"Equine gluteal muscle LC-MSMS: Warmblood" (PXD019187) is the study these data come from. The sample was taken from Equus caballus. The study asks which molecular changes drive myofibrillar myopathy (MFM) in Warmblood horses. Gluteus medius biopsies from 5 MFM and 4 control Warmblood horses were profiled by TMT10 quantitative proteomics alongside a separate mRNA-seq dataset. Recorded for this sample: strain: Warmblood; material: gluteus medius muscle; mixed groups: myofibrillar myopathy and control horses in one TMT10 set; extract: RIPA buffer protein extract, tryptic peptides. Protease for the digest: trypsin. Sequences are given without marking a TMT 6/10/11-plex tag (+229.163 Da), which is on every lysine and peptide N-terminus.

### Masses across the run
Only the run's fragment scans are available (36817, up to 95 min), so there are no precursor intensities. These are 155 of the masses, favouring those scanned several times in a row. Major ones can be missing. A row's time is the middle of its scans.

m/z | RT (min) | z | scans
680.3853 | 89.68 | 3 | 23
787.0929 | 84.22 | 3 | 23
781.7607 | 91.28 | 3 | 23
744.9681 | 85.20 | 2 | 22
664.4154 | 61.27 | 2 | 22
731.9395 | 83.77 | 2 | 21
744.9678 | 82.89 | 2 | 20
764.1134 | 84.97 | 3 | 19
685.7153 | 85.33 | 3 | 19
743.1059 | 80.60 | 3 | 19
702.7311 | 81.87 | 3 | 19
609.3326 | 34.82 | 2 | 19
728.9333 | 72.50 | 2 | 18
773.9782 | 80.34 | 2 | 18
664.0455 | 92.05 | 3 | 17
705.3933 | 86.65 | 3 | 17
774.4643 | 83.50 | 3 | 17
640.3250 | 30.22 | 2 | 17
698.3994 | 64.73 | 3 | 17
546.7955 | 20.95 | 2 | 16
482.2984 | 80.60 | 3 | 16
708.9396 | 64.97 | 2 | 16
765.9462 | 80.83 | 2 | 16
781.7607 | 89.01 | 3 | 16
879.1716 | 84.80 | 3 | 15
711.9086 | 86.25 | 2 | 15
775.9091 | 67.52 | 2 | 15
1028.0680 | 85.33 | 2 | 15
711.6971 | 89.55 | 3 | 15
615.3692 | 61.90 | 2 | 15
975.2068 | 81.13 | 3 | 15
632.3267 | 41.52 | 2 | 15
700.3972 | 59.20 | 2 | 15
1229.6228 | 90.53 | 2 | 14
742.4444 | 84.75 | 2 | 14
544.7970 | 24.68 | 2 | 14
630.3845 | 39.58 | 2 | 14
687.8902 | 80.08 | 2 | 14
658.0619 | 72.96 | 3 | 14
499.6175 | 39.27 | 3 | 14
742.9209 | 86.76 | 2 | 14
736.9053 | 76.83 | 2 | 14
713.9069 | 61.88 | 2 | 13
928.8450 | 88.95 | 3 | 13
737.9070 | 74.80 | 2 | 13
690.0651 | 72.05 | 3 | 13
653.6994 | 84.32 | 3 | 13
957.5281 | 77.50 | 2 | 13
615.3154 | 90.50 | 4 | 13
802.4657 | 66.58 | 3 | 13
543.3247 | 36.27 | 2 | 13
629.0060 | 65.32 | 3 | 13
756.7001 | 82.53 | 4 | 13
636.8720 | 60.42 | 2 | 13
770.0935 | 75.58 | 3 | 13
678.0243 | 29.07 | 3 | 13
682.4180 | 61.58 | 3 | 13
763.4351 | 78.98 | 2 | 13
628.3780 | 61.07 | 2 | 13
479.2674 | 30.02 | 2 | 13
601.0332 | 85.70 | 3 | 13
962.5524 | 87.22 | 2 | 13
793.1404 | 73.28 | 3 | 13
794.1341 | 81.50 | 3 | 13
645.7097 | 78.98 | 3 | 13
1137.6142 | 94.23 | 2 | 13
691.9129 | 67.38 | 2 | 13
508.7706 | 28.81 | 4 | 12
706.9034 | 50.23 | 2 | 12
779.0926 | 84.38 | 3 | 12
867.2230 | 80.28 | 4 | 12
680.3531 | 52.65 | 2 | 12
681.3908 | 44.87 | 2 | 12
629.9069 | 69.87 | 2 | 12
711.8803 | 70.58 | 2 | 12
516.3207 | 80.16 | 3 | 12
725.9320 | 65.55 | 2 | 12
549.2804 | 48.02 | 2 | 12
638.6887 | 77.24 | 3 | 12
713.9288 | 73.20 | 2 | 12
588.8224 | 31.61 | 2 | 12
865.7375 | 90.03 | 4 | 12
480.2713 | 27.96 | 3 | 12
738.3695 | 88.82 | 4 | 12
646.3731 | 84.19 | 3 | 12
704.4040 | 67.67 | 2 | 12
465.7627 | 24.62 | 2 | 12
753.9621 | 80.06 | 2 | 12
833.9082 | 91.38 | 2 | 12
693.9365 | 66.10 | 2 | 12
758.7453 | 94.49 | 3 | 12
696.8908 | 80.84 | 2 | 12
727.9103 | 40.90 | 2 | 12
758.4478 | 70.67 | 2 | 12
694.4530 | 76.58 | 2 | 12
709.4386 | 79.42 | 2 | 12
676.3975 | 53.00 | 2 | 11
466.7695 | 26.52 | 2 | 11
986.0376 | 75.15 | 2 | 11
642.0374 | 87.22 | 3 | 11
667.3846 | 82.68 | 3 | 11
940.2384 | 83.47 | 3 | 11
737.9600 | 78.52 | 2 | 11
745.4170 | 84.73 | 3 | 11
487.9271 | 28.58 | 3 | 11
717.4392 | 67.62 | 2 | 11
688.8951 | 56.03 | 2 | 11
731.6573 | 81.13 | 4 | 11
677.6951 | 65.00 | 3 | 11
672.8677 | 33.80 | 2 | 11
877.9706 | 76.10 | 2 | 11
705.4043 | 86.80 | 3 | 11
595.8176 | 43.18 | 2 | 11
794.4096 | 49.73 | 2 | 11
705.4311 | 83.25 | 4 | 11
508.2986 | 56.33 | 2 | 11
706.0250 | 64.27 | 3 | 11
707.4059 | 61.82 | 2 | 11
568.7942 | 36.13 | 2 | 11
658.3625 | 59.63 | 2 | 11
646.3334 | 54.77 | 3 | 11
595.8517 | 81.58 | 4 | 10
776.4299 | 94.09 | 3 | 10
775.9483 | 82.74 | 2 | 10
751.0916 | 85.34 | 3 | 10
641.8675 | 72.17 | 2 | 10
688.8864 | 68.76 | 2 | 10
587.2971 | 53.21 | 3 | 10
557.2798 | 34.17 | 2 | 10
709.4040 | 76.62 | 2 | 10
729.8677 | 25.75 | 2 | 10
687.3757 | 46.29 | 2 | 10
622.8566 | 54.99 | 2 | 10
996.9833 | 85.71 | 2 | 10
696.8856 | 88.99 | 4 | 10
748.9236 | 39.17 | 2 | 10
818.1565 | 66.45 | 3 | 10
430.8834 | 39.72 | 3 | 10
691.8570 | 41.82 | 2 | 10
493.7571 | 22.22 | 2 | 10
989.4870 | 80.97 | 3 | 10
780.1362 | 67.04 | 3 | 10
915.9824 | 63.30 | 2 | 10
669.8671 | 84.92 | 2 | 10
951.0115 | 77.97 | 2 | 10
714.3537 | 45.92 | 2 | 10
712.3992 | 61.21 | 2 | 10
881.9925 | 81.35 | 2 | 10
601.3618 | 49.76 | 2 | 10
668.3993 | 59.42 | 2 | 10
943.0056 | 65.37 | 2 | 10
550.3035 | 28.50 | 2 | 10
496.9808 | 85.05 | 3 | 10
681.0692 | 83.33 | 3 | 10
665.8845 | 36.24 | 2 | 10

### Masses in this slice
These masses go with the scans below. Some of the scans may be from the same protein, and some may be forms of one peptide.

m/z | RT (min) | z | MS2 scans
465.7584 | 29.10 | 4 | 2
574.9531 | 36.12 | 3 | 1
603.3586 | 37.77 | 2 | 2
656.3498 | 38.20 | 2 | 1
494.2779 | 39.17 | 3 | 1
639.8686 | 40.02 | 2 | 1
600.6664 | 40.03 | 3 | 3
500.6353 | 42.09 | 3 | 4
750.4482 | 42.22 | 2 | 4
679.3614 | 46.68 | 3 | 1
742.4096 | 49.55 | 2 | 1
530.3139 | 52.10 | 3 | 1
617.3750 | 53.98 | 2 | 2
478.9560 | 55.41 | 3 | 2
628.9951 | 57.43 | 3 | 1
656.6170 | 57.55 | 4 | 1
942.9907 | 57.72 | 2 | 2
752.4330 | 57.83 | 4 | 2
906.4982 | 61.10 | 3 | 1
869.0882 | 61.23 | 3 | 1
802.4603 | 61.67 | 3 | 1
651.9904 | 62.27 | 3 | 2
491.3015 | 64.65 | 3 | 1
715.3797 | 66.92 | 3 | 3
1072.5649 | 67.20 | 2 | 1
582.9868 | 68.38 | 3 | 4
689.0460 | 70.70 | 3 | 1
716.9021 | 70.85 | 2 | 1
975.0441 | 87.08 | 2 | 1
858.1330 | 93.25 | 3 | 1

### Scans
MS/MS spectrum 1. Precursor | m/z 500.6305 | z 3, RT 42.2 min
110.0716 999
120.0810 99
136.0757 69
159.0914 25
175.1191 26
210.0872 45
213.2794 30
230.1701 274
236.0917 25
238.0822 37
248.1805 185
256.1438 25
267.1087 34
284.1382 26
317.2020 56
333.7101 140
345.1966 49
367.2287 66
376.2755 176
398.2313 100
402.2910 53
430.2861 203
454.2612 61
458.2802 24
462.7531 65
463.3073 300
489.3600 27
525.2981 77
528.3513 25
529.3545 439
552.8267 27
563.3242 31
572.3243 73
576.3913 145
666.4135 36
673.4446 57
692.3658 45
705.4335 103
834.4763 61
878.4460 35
Best candidate: SIVHEEISK
Assignment confidence: confident, 99%
Source protein: Titin (TTN, A0A5F5PKC5)
Ion assignments: imm(H) at 110.0716; tag ion at 230.1701; int HE at 267.1087; b1 at 317.2020; b4++ at 333.7101; y1 at 376.2755; b5++ at 398.2313; a2 at 402.2910; b2 at 430.2861; b6++ at 462.7531; y2 at 463.3073; b3 at 529.3545; y3 at 576.3913; b4 at 666.4135; y4 at 705.4335; y5 at 834.4763

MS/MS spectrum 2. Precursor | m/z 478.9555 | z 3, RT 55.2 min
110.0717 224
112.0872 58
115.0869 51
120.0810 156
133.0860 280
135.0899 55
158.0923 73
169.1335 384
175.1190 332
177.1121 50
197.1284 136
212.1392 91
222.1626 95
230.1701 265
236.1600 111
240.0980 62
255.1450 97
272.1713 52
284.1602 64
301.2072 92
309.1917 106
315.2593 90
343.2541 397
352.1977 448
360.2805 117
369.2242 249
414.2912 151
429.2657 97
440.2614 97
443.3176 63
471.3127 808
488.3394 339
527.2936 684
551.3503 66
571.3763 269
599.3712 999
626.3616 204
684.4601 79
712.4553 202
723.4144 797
Best candidate: LQQLPVSAPPR
Assignment confidence: confident, 99%
Source protein: Titin (TTN, A0A5F5PKC5)
Ion assignments: imm(R-NH3) at 112.0872; y1-NH3 at 158.0923; int PV-CO at 169.1335; y1 at 175.1190; int PV at 197.1284; tag ion at 230.1701; y2-NH3 at 255.1450; y2 at 272.1713; int PVS at 284.1602; a1 at 315.2593; b1 at 343.2541; y3-NH3 at 352.1977; y3 at 369.2242; y4 at 440.2614; a2 at 443.3176; b2 at 471.3127; y5 at 527.2936; a3 at 571.3763; b3 at 599.3712; y6 at 626.3616; a4 at 684.4601; b4 at 712.4553; y7 at 723.4144

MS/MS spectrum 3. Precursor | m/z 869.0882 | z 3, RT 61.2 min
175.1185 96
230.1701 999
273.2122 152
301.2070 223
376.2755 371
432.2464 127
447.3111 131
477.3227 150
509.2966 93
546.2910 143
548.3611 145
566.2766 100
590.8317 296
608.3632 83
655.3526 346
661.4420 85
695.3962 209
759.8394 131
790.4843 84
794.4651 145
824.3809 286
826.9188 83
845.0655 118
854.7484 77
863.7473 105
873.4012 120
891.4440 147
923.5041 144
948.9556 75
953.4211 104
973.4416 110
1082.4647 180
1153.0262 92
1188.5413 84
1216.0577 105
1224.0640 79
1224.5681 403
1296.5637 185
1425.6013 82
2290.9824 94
Best candidate: AMNYDEEVDETREVSMTK
Assignment confidence: confident, 99%
Source protein: Titin (TTN, A0A5F5PKC5)
Ion assignments: tag ion at 230.1701; a1 at 273.2122; b1 at 301.2070; y1 at 376.2755; b2 at 432.2464; y2 at 477.3227; b3 at 546.2910; y8++ at 590.8317; y3 at 608.3632; y9++ at 655.3526; y4 at 695.3962; y5 at 794.4651; b5 at 824.3809; y12++ at 826.9188; y13++ at 891.4440; y6 at 923.5041; y14++ at 948.9556; b6 at 953.4211; b7 at 1082.4647; y17++ at 1153.0262; b9 at 1296.5637; b10 at 1425.6013

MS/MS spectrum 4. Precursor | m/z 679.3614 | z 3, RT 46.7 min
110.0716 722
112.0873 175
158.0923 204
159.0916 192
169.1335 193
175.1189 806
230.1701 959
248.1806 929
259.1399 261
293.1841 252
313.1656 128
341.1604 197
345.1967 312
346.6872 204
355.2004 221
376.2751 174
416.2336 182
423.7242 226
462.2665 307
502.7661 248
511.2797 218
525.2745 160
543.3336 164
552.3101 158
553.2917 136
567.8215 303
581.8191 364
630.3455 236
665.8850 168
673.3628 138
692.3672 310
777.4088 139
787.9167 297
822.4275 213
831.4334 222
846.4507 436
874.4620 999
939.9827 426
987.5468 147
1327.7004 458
Best candidate: DAHRPGWLPVSESVTR
Assignment confidence: confident, 99%
Source protein: Titin (TTN, A0A5F5PKC5)
Ion assignments: imm(H) at 110.0716; imm(R-NH3) at 112.0873; y1-NH3 at 158.0923; imm(W) at 159.0916; y1 at 175.1189; tag ion at 230.1701; y2-NH3 at 259.1399; int PGW at 341.1604; b1 at 345.1967; b4-NH3++ at 346.6872; b4++ at 355.2004; b2 at 416.2336; b6-NH3++ at 423.7242; y4 at 462.2665; b7++ at 525.2745; b3 at 553.2917; b8++ at 581.8191; b9++ at 630.3455; p-H2O+++ at 673.3628; b4-NH3 at 692.3672; y7 at 777.4088; b12++ at 787.9167; b13-H2O++ at 822.4275; b13++ at 831.4334; y15++ at 846.4507; y8 at 874.4620; y9 at 987.5468; y12 at 1327.7004

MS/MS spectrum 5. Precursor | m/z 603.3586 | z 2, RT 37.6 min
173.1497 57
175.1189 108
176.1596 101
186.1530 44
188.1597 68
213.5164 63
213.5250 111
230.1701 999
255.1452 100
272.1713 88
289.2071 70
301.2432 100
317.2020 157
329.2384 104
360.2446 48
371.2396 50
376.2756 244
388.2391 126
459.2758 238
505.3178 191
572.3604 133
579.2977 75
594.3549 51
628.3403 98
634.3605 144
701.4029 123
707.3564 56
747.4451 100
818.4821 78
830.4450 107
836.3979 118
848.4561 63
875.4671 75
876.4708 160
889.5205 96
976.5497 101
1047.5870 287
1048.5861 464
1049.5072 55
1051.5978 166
Best candidate: SAAIEEK
Assignment confidence: confident, 99%
Source protein: Titin (TTN, A0A5F5PKC5)
Ion assignments: tag ion at 230.1701; a1 at 289.2071; b1 at 317.2020; a2 at 360.2446; y1 at 376.2756; b2 at 388.2391; b3 at 459.2758; y2 at 505.3178; b4 at 572.3604; p-H2O++ at 594.3549; y3 at 634.3605; b5 at 701.4029; y4 at 747.4451; y5 at 818.4821; b6 at 830.4450; y6 at 889.5205

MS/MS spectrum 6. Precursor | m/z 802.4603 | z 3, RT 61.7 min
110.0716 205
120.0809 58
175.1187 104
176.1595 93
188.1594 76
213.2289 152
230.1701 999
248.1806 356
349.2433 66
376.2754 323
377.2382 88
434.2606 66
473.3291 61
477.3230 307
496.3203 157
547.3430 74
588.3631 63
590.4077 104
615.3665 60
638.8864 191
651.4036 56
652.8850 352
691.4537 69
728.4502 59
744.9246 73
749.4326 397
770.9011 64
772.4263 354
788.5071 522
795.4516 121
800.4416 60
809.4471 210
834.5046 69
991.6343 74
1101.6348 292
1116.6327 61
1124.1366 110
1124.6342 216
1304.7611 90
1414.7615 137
Best candidate: FGLSKPSEPSEPTITK
Assignment confidence: confident, 99%
Source protein: Titin (TTN, A0A5F5PKC5)
Ion assignments: imm(F) at 120.0809; tag ion at 230.1701; a1 at 349.2433; y1 at 376.2754; b1 at 377.2382; b2 at 434.2606; y2 at 477.3230; b5++ at 496.3203; b3 at 547.3430; b7++ at 588.3631; y3 at 590.4077; b8++ at 652.8850; y4 at 691.4537; b10++ at 744.9246; y5 at 788.5071; b11-H2O++ at 800.4416; b11++ at 809.4471; b5 at 991.6343; y8 at 1101.6348; b8 at 1304.7611; y11 at 1414.7615

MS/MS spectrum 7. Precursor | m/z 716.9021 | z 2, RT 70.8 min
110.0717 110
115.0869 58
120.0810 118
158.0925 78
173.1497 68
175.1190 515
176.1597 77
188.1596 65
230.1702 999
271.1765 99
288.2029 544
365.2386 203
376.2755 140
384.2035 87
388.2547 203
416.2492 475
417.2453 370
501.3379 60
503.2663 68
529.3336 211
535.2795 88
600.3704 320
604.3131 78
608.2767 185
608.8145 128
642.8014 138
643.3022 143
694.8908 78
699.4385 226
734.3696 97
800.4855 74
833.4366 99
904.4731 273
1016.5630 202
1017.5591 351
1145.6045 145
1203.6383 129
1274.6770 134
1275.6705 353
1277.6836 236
Best candidate: WIAVTTDEIR
Assignment confidence: confident, 99%
Source protein: Titin (TTN, A0A5F5PKC5)
Ion assignments: y1-NH3 at 158.0925; y1 at 175.1190; tag ion at 230.1702; y2-NH3 at 271.1765; y2 at 288.2029; a1 at 388.2547; b1 at 416.2492; y3 at 417.2453; a2 at 501.3379; b2 at 529.3336; b3 at 600.3704; b4 at 699.4385; y6 at 734.3696; b5 at 800.4855; y7 at 833.4366; y8 at 904.4731; b7 at 1016.5630; y9 at 1017.5591; b8 at 1145.6045

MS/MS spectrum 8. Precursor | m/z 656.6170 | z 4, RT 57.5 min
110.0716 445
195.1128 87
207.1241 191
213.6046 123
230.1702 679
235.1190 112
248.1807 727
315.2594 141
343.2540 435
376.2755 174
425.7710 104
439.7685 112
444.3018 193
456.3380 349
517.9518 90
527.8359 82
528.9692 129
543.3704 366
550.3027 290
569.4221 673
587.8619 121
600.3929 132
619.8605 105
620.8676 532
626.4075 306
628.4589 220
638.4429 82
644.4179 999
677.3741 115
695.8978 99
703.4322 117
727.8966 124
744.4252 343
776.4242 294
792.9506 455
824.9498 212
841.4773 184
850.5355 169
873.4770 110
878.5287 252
Best candidate: LTVTPHPPPTDTTLRPM[Oxidation]FK
Assignment confidence: confident, 99%
Source protein: Titin (TTN, A0A5F5PKC5)
Ion assignments: imm(H) at 110.0716; int PP at 195.1128; int PH-CO at 207.1241; tag ion at 230.1702; int PH at 235.1190; a1 at 315.2594; b1 at 343.2540; y1 at 376.2755; b6++ at 439.7685; b2 at 444.3018; y11+++ at 517.9518; b3 at 543.3704; y12+++ at 550.3027; y8-CH4SO++ at 587.8619; y8++ at 619.8605; b4-H2O at 626.4075; b4 at 644.4179; y9++ at 677.3741; y10-CH4SO++ at 695.8978; y4-CH4SO at 703.4322; y10++ at 727.8966; y11-CH4SO++ at 744.4252; y11++ at 776.4242; y12-CH4SO++ at 792.9506; y12++ at 824.9498; y13-CH4SO++ at 841.4773; a6 at 850.5355; y13++ at 873.4770; b6 at 878.5287

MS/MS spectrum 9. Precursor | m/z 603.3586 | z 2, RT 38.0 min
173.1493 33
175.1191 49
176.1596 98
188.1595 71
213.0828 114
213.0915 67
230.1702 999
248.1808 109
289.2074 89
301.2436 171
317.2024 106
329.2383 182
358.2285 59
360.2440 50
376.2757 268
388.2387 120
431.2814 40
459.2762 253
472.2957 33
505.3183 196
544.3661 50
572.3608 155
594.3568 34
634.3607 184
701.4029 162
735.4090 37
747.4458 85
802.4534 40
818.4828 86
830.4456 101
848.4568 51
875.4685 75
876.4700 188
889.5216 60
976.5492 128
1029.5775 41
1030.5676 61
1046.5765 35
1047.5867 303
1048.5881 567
Same precursor as scan 5 and at about the same time. Recurring here: scan 5's b5, b6, y1, y2, y3, y4, y5 and y6.
Best candidate: SAAIEEK
Assignment confidence: confident, 99%
Source protein: Titin (TTN, A0A5F5PKC5)
Ion assignments: tag ion at 230.1702; a1 at 289.2074; b1 at 317.2024; a2 at 360.2440; y1 at 376.2757; b2 at 388.2387; a3 at 431.2814; b3 at 459.2762; y2 at 505.3183; a4 at 544.3661; b4 at 572.3608; p-H2O++ at 594.3568; y3 at 634.3607; b5 at 701.4029; y4 at 747.4458; a6 at 802.4534; y5 at 818.4828; b6 at 830.4456; y6 at 889.5216

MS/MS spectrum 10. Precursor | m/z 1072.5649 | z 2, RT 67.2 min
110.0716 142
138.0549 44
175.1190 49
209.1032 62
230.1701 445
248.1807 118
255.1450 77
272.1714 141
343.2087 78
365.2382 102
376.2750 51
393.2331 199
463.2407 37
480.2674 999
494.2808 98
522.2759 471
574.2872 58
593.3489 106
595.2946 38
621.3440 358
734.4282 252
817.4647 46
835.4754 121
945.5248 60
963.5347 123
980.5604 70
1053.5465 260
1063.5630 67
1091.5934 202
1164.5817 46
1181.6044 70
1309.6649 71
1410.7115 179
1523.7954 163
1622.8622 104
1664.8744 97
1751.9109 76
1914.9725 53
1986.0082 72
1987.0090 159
Best candidate: YEVLTQQPFTLDHAPR
Assignment confidence: confident, 99%
Source protein: Titin (TTN, A0A5F5PKC5)
Ion assignments: imm(H) at 110.0716; y1 at 175.1190; int HA at 209.1032; tag ion at 230.1701; y2-NH3 at 255.1450; y2 at 272.1714; y3 at 343.2087; a1 at 365.2382; b1 at 393.2331; y4-NH3 at 463.2407; y4 at 480.2674; a2 at 494.2808; b2 at 522.2759; int PFTLD at 574.2872; a3 at 593.3489; y5 at 595.2946; b3 at 621.3440; b4 at 734.4282; b5-H2O at 817.4647; b5 at 835.4754; b6-H2O at 945.5248; b6 at 963.5347; y9 at 1053.5465; p-H2O++ at 1063.5630; b7 at 1091.5934; y10-NH3 at 1164.5817; y10 at 1181.6044; y11 at 1309.6649; y12 at 1410.7115; y13 at 1523.7954; y14 at 1622.8622; b12 at 1664.8744; y15 at 1751.9109

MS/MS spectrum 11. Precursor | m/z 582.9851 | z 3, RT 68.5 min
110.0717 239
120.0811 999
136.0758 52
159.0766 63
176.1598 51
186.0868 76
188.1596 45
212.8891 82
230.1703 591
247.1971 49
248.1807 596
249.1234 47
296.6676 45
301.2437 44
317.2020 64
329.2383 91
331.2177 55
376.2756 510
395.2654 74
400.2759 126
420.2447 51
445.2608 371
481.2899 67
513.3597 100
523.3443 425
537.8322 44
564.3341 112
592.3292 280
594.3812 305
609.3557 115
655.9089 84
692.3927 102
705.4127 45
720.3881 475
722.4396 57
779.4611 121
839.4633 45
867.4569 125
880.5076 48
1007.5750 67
Best candidate: TNFQFTGQAFK
Assignment confidence: confident, 99%
Source protein: Titin (TTN, A0A5F5PKC5)
Ion assignments: imm(F) at 120.0811; int TG at 159.0766; int GQ at 186.0868; tag ion at 230.1703; int FT at 249.1234; b1 at 331.2177; y1 at 376.2756; b2 at 445.2608; y2 at 523.3443; a3 at 564.3341; b3 at 592.3292; y3 at 594.3812; a4 at 692.3927; y4-NH3 at 705.4127; b4 at 720.3881; y4 at 722.4396; y5 at 779.4611; a5 at 839.4633; b5 at 867.4569; y6 at 880.5076

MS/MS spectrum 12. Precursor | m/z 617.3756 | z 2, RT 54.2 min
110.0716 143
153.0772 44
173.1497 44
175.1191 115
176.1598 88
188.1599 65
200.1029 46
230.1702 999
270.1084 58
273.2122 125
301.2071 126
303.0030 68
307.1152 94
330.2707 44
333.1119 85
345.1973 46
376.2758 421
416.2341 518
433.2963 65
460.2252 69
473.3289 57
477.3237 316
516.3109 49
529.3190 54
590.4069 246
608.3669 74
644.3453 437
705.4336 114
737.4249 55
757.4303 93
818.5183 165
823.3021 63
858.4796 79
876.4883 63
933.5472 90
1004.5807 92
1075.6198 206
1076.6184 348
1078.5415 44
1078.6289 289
Best candidate: ADLESIK
Assignment confidence: confident, 99%
Source protein: Myocilin (MYOC, F6QKR7)
Ion assignments: tag ion at 230.1702; a1 at 273.2122; b1 at 301.2071; y1 at 376.2758; b2 at 416.2341; b3 at 529.3190; p-H2O++ at 608.3669; y4 at 705.4336; y5 at 818.5183; b6 at 858.4796; y6 at 933.5472

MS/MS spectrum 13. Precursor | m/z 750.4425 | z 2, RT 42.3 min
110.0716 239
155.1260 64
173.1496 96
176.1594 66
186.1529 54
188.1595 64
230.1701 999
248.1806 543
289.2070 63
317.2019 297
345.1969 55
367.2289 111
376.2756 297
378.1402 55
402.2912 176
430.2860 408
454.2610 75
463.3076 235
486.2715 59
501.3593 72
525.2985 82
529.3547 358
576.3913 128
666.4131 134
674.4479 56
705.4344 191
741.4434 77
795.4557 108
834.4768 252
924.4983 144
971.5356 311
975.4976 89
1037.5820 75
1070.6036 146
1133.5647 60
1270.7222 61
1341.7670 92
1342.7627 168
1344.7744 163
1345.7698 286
Same neutral mass as scan 1, at another charge and at about the same time. Shared peaks include scan 1's b2, b3, b4, y1, y2, y3, y4 and y5.
Best candidate: SIVHEEISK
Assignment confidence: confident, 99%
Source protein: Titin (TTN, A0A5F5PKC5)
Ion assignments: imm(H) at 110.0716; tag ion at 230.1701; a1 at 289.2070; b1 at 317.2019; y1 at 376.2756; a2 at 402.2912; b2 at 430.2860; y2 at 463.3076; y6++ at 486.2715; a3 at 501.3593; b3 at 529.3547; y3 at 576.3913; b4 at 666.4131; y4 at 705.4344; p-H2O++ at 741.4434; b5 at 795.4557; y5 at 834.4768; b6 at 924.4983; y6 at 971.5356; b7 at 1037.5820; y7 at 1070.6036

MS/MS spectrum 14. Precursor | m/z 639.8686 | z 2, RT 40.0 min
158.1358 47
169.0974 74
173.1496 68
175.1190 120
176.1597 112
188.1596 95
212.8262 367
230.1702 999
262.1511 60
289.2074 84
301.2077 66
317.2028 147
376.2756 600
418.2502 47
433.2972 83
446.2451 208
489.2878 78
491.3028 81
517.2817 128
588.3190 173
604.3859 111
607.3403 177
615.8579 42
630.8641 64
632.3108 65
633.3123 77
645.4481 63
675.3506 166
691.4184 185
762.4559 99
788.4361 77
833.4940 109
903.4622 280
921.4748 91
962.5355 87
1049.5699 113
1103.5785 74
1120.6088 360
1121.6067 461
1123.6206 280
Best candidate: SEAASLDK
Assignment confidence: confident, 99%
Source protein: Titin (TTN, A0A5F5PKC5)
Ion assignments: tag ion at 230.1702; a1 at 289.2074; b1 at 317.2028; y1 at 376.2756; a2 at 418.2502; b2 at 446.2451; a3 at 489.2878; y2 at 491.3028; b3 at 517.2817; b4 at 588.3190; y3 at 604.3859; p-H2O++ at 630.8641; b5 at 675.3506; y4 at 691.4184; y5 at 762.4559; b6 at 788.4361; y6 at 833.4940; b7 at 903.4622; y7 at 962.5355

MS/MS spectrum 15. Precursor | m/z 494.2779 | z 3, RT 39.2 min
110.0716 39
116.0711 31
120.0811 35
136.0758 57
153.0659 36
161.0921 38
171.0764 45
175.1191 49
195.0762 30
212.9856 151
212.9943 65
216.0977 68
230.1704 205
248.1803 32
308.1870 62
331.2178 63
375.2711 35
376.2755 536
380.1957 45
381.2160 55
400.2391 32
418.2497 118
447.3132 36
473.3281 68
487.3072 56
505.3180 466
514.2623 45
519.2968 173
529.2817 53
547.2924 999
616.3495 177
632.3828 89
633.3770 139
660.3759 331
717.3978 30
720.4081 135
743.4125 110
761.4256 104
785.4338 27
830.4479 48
Best candidate: TSEITSQEK
Assignment confidence: confident, 99%
Source protein: Titin (TTN, A0A5F5PKC5)
Ion assignments: int SQ at 216.0977; tag ion at 230.1704; y3-H2O++ at 308.1870; b1 at 331.2178; y1 at 376.2755; b2-H2O at 400.2391; b2 at 418.2497; y2-H2O at 487.3072; y2 at 505.3180; a3 at 519.2968; b3-H2O at 529.2817; b3 at 547.2924; y3-NH3 at 616.3495; a4 at 632.3828; y3 at 633.3770; b4 at 660.3759; y4 at 720.4081; b5-H2O at 743.4125; b5 at 761.4256; b6-H2O at 830.4479

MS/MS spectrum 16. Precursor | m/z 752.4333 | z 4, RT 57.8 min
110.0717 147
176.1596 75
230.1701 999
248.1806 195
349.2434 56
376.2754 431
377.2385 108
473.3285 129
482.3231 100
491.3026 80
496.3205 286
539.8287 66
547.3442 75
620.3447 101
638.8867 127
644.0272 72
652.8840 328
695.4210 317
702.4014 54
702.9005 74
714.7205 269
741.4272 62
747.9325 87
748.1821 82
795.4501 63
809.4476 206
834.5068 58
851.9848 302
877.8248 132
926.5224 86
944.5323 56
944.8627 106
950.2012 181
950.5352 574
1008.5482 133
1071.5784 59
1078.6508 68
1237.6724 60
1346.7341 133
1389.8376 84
Relative to scan 6, the neutral mass is about 601.35 Da heavier. Shared peaks include scan 6's b1, b3, b5++, b8++, b11++ and y1. Shifted by that mass: that scan's y2 to 1078.6508 (y5 here), y5 to 1389.8376 (y8 here).
Best candidate: FGLSKPSEPSEPTITKEDK
Assignment confidence: confident, 99%
Source protein: Titin (TTN, A0A5F5PKC5)
Ion assignments: tag ion at 230.1701; a1 at 349.2434; y1 at 376.2754; b1 at 377.2385; y2 at 491.3026; b5++ at 496.3205; y5++ at 539.8287; b3 at 547.3442; y3 at 620.3447; b8++ at 652.8840; y8++ at 695.4210; p-H2O++++ at 747.9325; p-NH3++++ at 748.1821; b11++ at 809.4476; y11++ at 851.9848; b18+++ at 877.8248; y14++ at 1008.5482; y5 at 1078.6508; y8 at 1389.8376

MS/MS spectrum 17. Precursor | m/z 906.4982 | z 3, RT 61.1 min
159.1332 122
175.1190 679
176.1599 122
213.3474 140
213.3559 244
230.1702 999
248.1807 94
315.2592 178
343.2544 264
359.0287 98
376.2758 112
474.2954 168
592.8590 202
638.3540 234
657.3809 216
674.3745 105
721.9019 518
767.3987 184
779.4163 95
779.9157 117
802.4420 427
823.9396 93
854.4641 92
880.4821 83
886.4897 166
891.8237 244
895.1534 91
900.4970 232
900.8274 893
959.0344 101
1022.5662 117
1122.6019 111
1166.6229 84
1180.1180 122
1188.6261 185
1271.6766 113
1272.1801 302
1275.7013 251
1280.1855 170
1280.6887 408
Best candidate: IMAEKEDEELLRPVTTTQR
Assignment confidence: confident, 99%
Source protein: Titin (TTN, A0A5F5PKC5)
Ion assignments: y1 at 175.1190; tag ion at 230.1702; a1 at 315.2592; b1 at 343.2544; b2 at 474.2954; y10++ at 592.8590; b7++ at 638.3540; y11++ at 657.3809; b4 at 674.3745; y12++ at 721.9019; b9++ at 767.3987; y13++ at 779.4163; y13++ iso1 at 779.9157; y7 at 802.4420; b10++ at 823.9396; b11++ at 880.4821; p-H2O+++ at 900.4970; p-NH3+++ at 900.8274; y15++ at 1022.5662; y17++ at 1122.6019; b7 at 1275.7013

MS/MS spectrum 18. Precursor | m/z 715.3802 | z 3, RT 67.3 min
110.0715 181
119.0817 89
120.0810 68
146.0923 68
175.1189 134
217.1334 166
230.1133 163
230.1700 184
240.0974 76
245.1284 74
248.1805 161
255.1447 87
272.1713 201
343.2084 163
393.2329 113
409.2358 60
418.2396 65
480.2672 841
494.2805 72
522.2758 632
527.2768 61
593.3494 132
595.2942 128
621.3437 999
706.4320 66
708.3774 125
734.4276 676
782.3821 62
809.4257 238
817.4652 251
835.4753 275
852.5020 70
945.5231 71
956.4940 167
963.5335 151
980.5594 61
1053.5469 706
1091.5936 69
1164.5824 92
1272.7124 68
The same neutral mass as scan 10, in a different charge state and at about the same time. The peaks in common include scan 10's b6, b7, y1, y2, y3, y4, y5 and y9.
Best candidate: YEVLTQQPFTLDHAPR
Assignment confidence: confident, 99%
Source protein: Titin (TTN, A0A5F5PKC5)
Ion assignments: imm(H) at 110.0715; imm(F) at 120.0810; y1 at 175.1189; int PF-CO at 217.1334; int TQ at 230.1133; tag ion at 230.1700; int PF at 245.1284; y2-NH3 at 255.1447; y2 at 272.1713; y3 at 343.2084; b1 at 393.2329; y4 at 480.2672; a2 at 494.2805; b2 at 522.2758; y9++ at 527.2768; a3 at 593.3494; y5 at 595.2942; b3 at 621.3437; a4 at 706.4320; y6 at 708.3774; b4 at 734.4276; y7 at 809.4257; b5-H2O at 817.4652; b5 at 835.4753; b6-H2O at 945.5231; y8 at 956.4940; b6 at 963.5335; y9 at 1053.5469; b7 at 1091.5936; y10-NH3 at 1164.5824

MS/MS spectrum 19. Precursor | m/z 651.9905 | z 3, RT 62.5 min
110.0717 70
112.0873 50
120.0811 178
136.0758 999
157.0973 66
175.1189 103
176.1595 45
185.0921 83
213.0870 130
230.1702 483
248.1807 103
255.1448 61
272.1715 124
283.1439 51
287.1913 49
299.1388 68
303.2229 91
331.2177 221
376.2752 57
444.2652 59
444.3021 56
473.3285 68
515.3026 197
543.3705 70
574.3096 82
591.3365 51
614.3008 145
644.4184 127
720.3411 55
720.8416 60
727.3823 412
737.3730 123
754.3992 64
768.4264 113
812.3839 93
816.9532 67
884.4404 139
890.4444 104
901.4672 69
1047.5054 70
Best candidate: TPSPDYYFYYRPR
Assignment confidence: confident, 99%
Source protein: Titin (TTN, A0A5F5PKC5)
Ion assignments: imm(R-NH3) at 112.0873; imm(F) at 120.0811; imm(Y) at 136.0758; int PS-CO at 157.0973; y1 at 175.1189; int PS at 185.0921; int PD at 213.0870; tag ion at 230.1702; y2-NH3 at 255.1448; y2 at 272.1715; a1 at 303.2229; b1 at 331.2177; b3 at 515.3026; y4-NH3 at 574.3096; y4 at 591.3365; y8++ at 614.3008; y10++ at 720.3411; y10++ iso1 at 720.8416; b5 at 727.3823; y5-NH3 at 737.3730; y5 at 754.3992; y12++ at 812.3839; y6-NH3 at 884.4404; b6 at 890.4444; y6 at 901.4672; y7-NH3 at 1047.5054

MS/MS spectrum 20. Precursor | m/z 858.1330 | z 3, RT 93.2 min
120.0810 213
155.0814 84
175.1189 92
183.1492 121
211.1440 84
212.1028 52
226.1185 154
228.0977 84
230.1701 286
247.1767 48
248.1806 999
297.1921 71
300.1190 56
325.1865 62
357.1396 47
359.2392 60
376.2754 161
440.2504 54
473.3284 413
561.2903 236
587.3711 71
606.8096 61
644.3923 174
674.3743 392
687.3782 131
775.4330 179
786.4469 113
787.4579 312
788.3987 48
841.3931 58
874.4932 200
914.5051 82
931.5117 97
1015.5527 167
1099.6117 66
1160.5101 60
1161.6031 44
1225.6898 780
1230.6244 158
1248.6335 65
Best candidate: MAEILSGTESVPLTQVAQEALR
Assignment confidence: confident, 99%
Source protein: Titin (TTN, A0A5F5PKC5)
Ion assignments: y1 at 175.1189; int PL-CO at 183.1492; int PL at 211.1440; tag ion at 230.1701; y3 at 359.2392; int PLTQ at 440.2504; b3 at 561.2903; b4 at 674.3743; y6 at 687.3782; y7 at 786.4469; b5 at 787.4579; b6 at 874.4932; y8 at 914.5051; b7 at 931.5117; y9 at 1015.5527; b9 at 1161.6031; y11 at 1225.6898; b10-H2O at 1230.6244; b10 at 1248.6335

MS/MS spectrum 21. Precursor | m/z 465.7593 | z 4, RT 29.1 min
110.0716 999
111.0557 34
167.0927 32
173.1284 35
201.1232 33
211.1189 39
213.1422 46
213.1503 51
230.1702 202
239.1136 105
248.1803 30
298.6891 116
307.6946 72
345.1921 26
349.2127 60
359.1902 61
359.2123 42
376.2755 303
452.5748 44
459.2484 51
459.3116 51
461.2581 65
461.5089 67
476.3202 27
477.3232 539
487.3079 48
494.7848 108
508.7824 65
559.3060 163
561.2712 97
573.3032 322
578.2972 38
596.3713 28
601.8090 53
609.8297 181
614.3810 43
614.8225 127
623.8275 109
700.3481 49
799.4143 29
Best candidate: ESDRVTVETHTK
Assignment confidence: confident, 99%
Source protein: Titin (TTN, A0A5F5PKC5)
Ion assignments: imm(H) at 110.0716; int VT-CO at 173.1284; int VT at 201.1232; int TH-CO at 211.1189; tag ion at 230.1702; int TH at 239.1136; y3-H2O++ at 298.6891; y3++ at 307.6946; y4-H2O++ at 349.2127; b4++ at 359.1902; b1 at 359.2123; y1 at 376.2755; b6++ at 459.2484; y2-H2O at 459.3116; p-H2O++++ at 461.2581; p-NH3++++ at 461.5089; y2 at 477.3232; b7++ at 508.7824; b3 at 561.2712; b8++ at 573.3032; y3-H2O at 596.3713; y3 at 614.3810; b9-H2O++ at 614.8225; b9++ at 623.8275; b4-NH3 at 700.3481; b5-NH3 at 799.4143

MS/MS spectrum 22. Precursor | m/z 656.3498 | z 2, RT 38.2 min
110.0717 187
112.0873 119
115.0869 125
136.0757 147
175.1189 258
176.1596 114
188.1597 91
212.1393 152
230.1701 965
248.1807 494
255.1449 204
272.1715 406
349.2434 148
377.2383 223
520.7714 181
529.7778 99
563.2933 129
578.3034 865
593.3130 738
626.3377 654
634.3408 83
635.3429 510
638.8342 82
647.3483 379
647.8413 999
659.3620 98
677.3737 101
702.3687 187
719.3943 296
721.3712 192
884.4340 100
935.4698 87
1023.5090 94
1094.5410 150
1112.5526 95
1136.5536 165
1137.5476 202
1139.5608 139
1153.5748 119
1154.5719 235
Best candidate: FTDQYRPR
Assignment confidence: confident, 99%
Source protein: Titin (TTN, A0A5F5PKC5)
Ion assignments: imm(R-NH3) at 112.0873; imm(Y) at 136.0757; y1 at 175.1189; tag ion at 230.1701; y2-NH3 at 255.1449; y2 at 272.1715; a1 at 349.2434; b1 at 377.2383; b6++ at 520.7714; b3 at 593.3130; p-H2O++ at 647.3483; p-NH3++ at 647.8413; y5-NH3 at 702.3687; y5 at 719.3943; b4 at 721.3712; b5 at 884.4340; y7 at 935.4698; b6-NH3 at 1023.5090

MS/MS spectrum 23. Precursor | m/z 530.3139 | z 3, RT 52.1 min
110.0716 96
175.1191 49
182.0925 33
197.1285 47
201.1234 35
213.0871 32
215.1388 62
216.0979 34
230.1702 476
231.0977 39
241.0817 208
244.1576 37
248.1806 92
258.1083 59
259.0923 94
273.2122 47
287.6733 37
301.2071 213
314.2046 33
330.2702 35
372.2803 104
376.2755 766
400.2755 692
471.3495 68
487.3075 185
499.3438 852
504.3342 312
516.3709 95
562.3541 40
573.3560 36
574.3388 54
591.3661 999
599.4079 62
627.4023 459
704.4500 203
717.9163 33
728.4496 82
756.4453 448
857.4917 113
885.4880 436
Best candidate: AVVQEEISQK
Assignment confidence: confident, 99%
Source protein: Titin (TTN, A0A5F5PKC5)
Ion assignments: int IS at 201.1234; int SQ at 216.0979; tag ion at 230.1702; int EE-CO at 231.0977; int EE-H2O at 241.0817; y2-NH3++ at 244.1576; int QE at 258.1083; int EE at 259.0923; a1 at 273.2122; y3-NH3++ at 287.6733; b1 at 301.2071; a2 at 372.2803; y1 at 376.2755; b2 at 400.2755; a3 at 471.3495; y2-NH3 at 487.3075; b3 at 499.3438; y2 at 504.3342; y3-H2O at 573.3560; y3-NH3 at 574.3388; y3 at 591.3661; a4 at 599.4079; b4 at 627.4023; y4 at 704.4500; a5 at 728.4496; b5 at 756.4453; a6 at 857.4917; b6 at 885.4880

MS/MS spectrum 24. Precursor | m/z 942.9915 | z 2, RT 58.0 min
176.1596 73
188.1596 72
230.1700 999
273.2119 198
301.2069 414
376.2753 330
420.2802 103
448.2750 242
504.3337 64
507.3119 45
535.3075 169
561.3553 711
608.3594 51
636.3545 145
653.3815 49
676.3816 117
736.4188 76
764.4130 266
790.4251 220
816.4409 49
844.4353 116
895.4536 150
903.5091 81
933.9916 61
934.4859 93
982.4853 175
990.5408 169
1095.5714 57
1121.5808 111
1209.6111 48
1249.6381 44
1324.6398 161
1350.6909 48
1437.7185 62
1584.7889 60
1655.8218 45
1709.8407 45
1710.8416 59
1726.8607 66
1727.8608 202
Best candidate: AFSTQMSINDGQK
Assignment confidence: confident, 99%
Source protein: Titin (TTN, A0A5F5PKC5)
Ion assignments: tag ion at 230.1700; a1 at 273.2119; b1 at 301.2069; y1 at 376.2753; a2 at 420.2802; b2 at 448.2750; y2 at 504.3337; a3 at 507.3119; b3 at 535.3075; y3 at 561.3553; a4 at 608.3594; b4 at 636.3545; y4 at 676.3816; a5 at 736.4188; b5 at 764.4130; y5 at 790.4251; b6 at 895.4536; y6 at 903.5091; p-H2O++ at 933.9916; p-NH3++ at 934.4859; b7 at 982.4853; y7 at 990.5408; b8 at 1095.5714; y8 at 1121.5808; b9 at 1209.6111; y9 at 1249.6381; b10 at 1324.6398; y10 at 1350.6909; y11 at 1437.7185; y12 at 1584.7889

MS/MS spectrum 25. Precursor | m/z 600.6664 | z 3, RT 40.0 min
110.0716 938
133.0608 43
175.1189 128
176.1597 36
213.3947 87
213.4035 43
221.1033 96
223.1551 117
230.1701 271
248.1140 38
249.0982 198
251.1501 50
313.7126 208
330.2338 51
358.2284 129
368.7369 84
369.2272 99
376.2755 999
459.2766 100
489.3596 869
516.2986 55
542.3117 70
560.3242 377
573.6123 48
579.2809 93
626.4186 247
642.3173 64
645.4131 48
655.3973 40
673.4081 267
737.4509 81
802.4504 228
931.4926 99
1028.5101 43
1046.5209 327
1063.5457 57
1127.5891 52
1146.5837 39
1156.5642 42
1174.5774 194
Best candidate: QTTIEEDQHIK
Assignment confidence: confident, 99%
Source protein: Titin (TTN, A0A5F5PKC5)
Ion assignments: imm(H) at 110.0716; int HI-CO at 223.1551; tag ion at 230.1701; int HI at 251.1501; y3++ at 313.7126; a1 at 330.2338; b1 at 358.2284; y4-NH3++ at 369.2272; y1 at 376.2755; b2 at 459.2766; y2 at 489.3596; b3-H2O at 542.3117; b3 at 560.3242; y3 at 626.4186; a4 at 645.4131; b4-H2O at 655.3973; b4 at 673.4081; y4-NH3 at 737.4509; b5 at 802.4504; b6 at 931.4926; b7-H2O at 1028.5101; b7 at 1046.5209; y7 at 1127.5891; a8 at 1146.5837; b8-H2O at 1156.5642; b8 at 1174.5774

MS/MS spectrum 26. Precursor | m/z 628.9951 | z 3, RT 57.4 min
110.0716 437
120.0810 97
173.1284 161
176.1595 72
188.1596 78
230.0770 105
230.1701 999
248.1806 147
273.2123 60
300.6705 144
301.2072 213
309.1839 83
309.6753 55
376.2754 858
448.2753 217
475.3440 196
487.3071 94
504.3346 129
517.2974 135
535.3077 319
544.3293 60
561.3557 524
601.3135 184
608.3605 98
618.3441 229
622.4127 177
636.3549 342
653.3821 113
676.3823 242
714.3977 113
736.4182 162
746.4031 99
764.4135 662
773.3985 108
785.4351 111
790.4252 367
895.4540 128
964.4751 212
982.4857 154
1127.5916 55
The same neutral mass as scan 24, at another charge. Recurring here: scan 24's b5, b6, b7, y1, y2, y3, y4 and y5.
Best candidate: AFSTQMSINDGQK
Assignment confidence: confident, 99%
Source protein: Titin (TTN, A0A5F5PKC5)
Ion assignments: imm(F) at 120.0810; int ND at 230.0770; tag ion at 230.1701; a1 at 273.2123; b1 at 301.2072; y1 at 376.2754; b2 at 448.2753; y2-NH3 at 487.3071; y2 at 504.3346; b3-H2O at 517.2974; b3 at 535.3077; y3-NH3 at 544.3293; y3 at 561.3557; a4 at 608.3605; b4-H2O at 618.3441; b4 at 636.3549; y4 at 676.3823; a5 at 736.4182; b5-H2O at 746.4031; b5 at 764.4135; y5-NH3 at 773.3985; y5 at 790.4252; b6 at 895.4540; b7-H2O at 964.4751; b7 at 982.4857

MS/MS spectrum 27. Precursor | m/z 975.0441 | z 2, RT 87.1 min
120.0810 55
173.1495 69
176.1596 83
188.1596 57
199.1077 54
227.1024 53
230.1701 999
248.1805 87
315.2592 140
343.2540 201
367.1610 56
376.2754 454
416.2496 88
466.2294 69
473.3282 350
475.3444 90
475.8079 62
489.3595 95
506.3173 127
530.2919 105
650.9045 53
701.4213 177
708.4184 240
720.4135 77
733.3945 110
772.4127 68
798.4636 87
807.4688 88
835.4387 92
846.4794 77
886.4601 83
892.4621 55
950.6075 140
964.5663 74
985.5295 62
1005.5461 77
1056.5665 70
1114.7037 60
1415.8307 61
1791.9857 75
Best candidate: WNLENVAFQELK
Assignment confidence: confident, 99%
Source protein: Myocilin (MYOC, F6QKR7)
Ion assignments: imm(F) at 120.0810; tag ion at 230.1701; y1 at 376.2754; b1 at 416.2496; y2 at 489.3595; b2 at 530.2919; b4 at 772.4127; b5 at 886.4601; y6 at 964.5663; b6 at 985.5295; b7 at 1056.5665

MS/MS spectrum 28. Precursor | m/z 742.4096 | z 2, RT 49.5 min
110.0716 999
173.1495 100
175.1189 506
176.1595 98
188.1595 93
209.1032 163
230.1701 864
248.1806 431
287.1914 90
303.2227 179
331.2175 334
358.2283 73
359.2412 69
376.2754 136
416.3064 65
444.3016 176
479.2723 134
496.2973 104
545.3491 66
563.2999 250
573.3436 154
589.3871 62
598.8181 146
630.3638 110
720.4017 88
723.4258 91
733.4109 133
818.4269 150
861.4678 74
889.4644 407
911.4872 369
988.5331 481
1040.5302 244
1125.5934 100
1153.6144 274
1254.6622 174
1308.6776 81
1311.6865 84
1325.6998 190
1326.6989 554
Best candidate: TLEGMGAVHALR
Assignment confidence: confident, 99%
Source protein: Titin (TTN, A0A5F5PKC5)
Ion assignments: imm(H) at 110.0716; y1 at 175.1189; int HA at 209.1032; tag ion at 230.1701; a1 at 303.2227; b1 at 331.2175; y3 at 359.2412; a2 at 416.3064; b2 at 444.3016; y4-NH3 at 479.2723; y4 at 496.2973; a3 at 545.3491; b9++ at 563.2999; b3 at 573.3436; b10++ at 598.8181; b4 at 630.3638; y7 at 723.4258; p-H2O++ at 733.4109; b6 at 818.4269; a7 at 861.4678; b7 at 889.4644; y9 at 911.4872; b8 at 988.5331; y10 at 1040.5302; b9 at 1125.5934; y11 at 1153.6144

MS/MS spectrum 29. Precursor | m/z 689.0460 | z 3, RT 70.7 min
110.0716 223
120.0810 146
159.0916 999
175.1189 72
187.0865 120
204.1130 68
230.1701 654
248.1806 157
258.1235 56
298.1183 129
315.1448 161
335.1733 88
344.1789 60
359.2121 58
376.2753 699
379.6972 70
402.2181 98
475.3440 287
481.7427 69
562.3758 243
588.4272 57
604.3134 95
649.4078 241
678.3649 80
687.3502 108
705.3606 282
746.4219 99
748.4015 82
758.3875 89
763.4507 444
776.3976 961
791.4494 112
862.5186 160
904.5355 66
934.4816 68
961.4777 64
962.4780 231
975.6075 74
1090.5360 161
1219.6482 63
Best candidate: ESGTTAWQLVNSSVK
Assignment confidence: confident, 99%
Source protein: Titin (TTN, A0A5F5PKC5)
Ion assignments: imm(W) at 159.0916; tag ion at 230.1701; int AW at 258.1235; int WQ at 315.1448; b1 at 359.2121; y1 at 376.2753; y2 at 475.3440; y3 at 562.3758; b4 at 604.3134; y4 at 649.4078; b5-H2O at 687.3502; b5 at 705.3606; y5-NH3 at 746.4219; a6 at 748.4015; b6-H2O at 758.3875; y5 at 763.4507; b6 at 776.3976; y6 at 862.5186; a7 at 934.4816; b7 at 962.4780; y7 at 975.6075; b8 at 1090.5360
Probable co-eluting peptide: GDYILIVK, charge 2, m/z 689.94; its peaks: b2 at 402.2181; y3 at 588.4272; b4 at 678.3649; b5 at 791.4494; b6 at 904.5355

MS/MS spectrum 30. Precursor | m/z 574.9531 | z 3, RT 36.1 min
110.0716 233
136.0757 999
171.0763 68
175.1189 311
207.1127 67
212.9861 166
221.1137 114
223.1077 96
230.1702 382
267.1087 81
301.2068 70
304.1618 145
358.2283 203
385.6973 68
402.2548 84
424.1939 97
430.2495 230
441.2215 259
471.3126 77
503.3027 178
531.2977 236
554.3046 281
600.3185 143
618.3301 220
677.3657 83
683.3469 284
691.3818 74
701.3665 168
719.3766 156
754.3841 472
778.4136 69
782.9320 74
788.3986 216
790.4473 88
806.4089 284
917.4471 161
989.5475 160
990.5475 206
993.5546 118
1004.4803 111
Best candidate: AETSTSYAELHER
Assignment confidence: confident, 99%
Source protein: Titin (TTN, A0A5F5PKC5)
Ion assignments: imm(H) at 110.0716; imm(Y) at 136.0757; y1 at 175.1189; y3++ at 221.1137; tag ion at 230.1702; int HE at 267.1087; b1 at 301.2068; y2 at 304.1618; a2 at 402.2548; y3-NH3 at 424.1939; b2 at 430.2495; y3 at 441.2215; a3 at 503.3027; b3 at 531.2977; y4 at 554.3046; b4-H2O at 600.3185; b4 at 618.3301; y5 at 683.3469; a5 at 691.3818; b5-H2O at 701.3665; b5 at 719.3766; y6 at 754.3841; a6 at 778.4136; b6-H2O at 788.3986; b6 at 806.4089; y7 at 917.4471; y8 at 1004.4803

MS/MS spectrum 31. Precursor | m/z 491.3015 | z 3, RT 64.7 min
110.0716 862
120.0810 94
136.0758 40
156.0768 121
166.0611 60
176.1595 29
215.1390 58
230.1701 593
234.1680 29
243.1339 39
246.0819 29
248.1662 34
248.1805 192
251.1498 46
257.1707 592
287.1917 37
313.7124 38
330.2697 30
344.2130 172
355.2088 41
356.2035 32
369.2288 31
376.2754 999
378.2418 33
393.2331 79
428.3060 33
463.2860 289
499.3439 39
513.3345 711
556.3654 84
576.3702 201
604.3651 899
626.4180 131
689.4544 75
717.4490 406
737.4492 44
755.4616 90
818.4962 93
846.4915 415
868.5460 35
Best candidate: GGFLLEIHK
Assignment confidence: confident, 99%
Source protein: Titin (TTN, A0A5F5PKC5)
Ion assignments: imm(H) at 110.0716; imm(F) at 120.0810; int LE-CO at 215.1390; tag ion at 230.1701; int LE at 243.1339; int IH at 251.1498; y2++ at 257.1707; b1 at 287.1917; y3++ at 313.7124; b2 at 344.2130; y4-H2O++ at 369.2288; y1 at 376.2754; a3 at 463.2860; y2 at 513.3345; a4 at 576.3702; b4 at 604.3651; y3 at 626.4180; a5 at 689.4544; b5 at 717.4490; y4-H2O at 737.4492; y4 at 755.4616; a6 at 818.4962; b6 at 846.4915; y5 at 868.5460

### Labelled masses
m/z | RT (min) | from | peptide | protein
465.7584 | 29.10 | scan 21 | ESDRVTVETHTK | TTN
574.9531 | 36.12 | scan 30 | AETSTSYAELHER | TTN
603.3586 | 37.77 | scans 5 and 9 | SAAIEEK | TTN
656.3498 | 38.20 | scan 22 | FTDQYRPR | TTN
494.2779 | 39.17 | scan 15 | TSEITSQEK | TTN
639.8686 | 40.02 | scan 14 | SEAASLDK | TTN
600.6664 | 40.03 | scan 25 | QTTIEEDQHIK | TTN
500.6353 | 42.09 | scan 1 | SIVHEEISK | TTN
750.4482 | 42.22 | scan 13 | SIVHEEISK | TTN
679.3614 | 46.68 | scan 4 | DAHRPGWLPVSESVTR | TTN
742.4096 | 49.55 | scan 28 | TLEGMGAVHALR | TTN
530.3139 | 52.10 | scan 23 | AVVQEEISQK | TTN
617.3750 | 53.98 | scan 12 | ADLESIK | MYOC
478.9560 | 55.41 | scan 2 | LQQLPVSAPPR | TTN
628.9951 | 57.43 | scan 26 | AFSTQMSINDGQK | TTN
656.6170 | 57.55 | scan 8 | LTVTPHPPPTDTTLRPM[Oxidation]FK | TTN
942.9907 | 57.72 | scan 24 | AFSTQMSINDGQK | TTN
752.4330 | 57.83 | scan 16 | FGLSKPSEPSEPTITKEDK | TTN
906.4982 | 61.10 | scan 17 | IMAEKEDEELLRPVTTTQR | TTN
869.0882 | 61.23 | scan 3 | AMNYDEEVDETREVSMTK | TTN
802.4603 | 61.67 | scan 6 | FGLSKPSEPSEPTITK | TTN
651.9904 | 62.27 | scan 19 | TPSPDYYFYYRPR | TTN
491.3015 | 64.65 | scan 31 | GGFLLEIHK | TTN
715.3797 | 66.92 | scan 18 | YEVLTQQPFTLDHAPR | TTN
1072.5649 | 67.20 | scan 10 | YEVLTQQPFTLDHAPR | TTN
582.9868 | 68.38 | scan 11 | TNFQFTGQAFK | TTN
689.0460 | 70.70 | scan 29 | ESGTTAWQLVNSSVK | TTN
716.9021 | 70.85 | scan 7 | WIAVTTDEIR | TTN
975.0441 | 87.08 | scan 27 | WNLENVAFQELK | MYOC
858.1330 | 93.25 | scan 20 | MAEILSGTESVPLTQVAQEALR | TTN

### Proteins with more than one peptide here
- Scans 1, 2, 3, 4, 5, 6, 7, 8, 9, 10, 11, 13, 14, 15, 16, 17, 18, 19, 20, 21, 22, 23, 24, 25, 26, 28, 29, 30 and 31: 25 peptides of Titin (TTN, A0A5F5PKC5). These scans cover residues 29672-29686, 30671-30682, 30763-30778, 31761-31770, 31920-31931, 32090-32108, 32111-32128, 32670-32688, 32805-32826, 32872-32882, 32933-32940, 32961-32973, 33059-33071, 33086-33104, 33254-33269, 33432-33438, 33605-33615, 33698-33708, 33840-33848, 33892-33910, 33946-33962 and 33978-33990 of its 34359 residues.
- Scans 12 and 27: 2 peptides of Myocilin (MYOC, F6QKR7). These scans cover residues 69-75 and 191-202 of its 490 residues.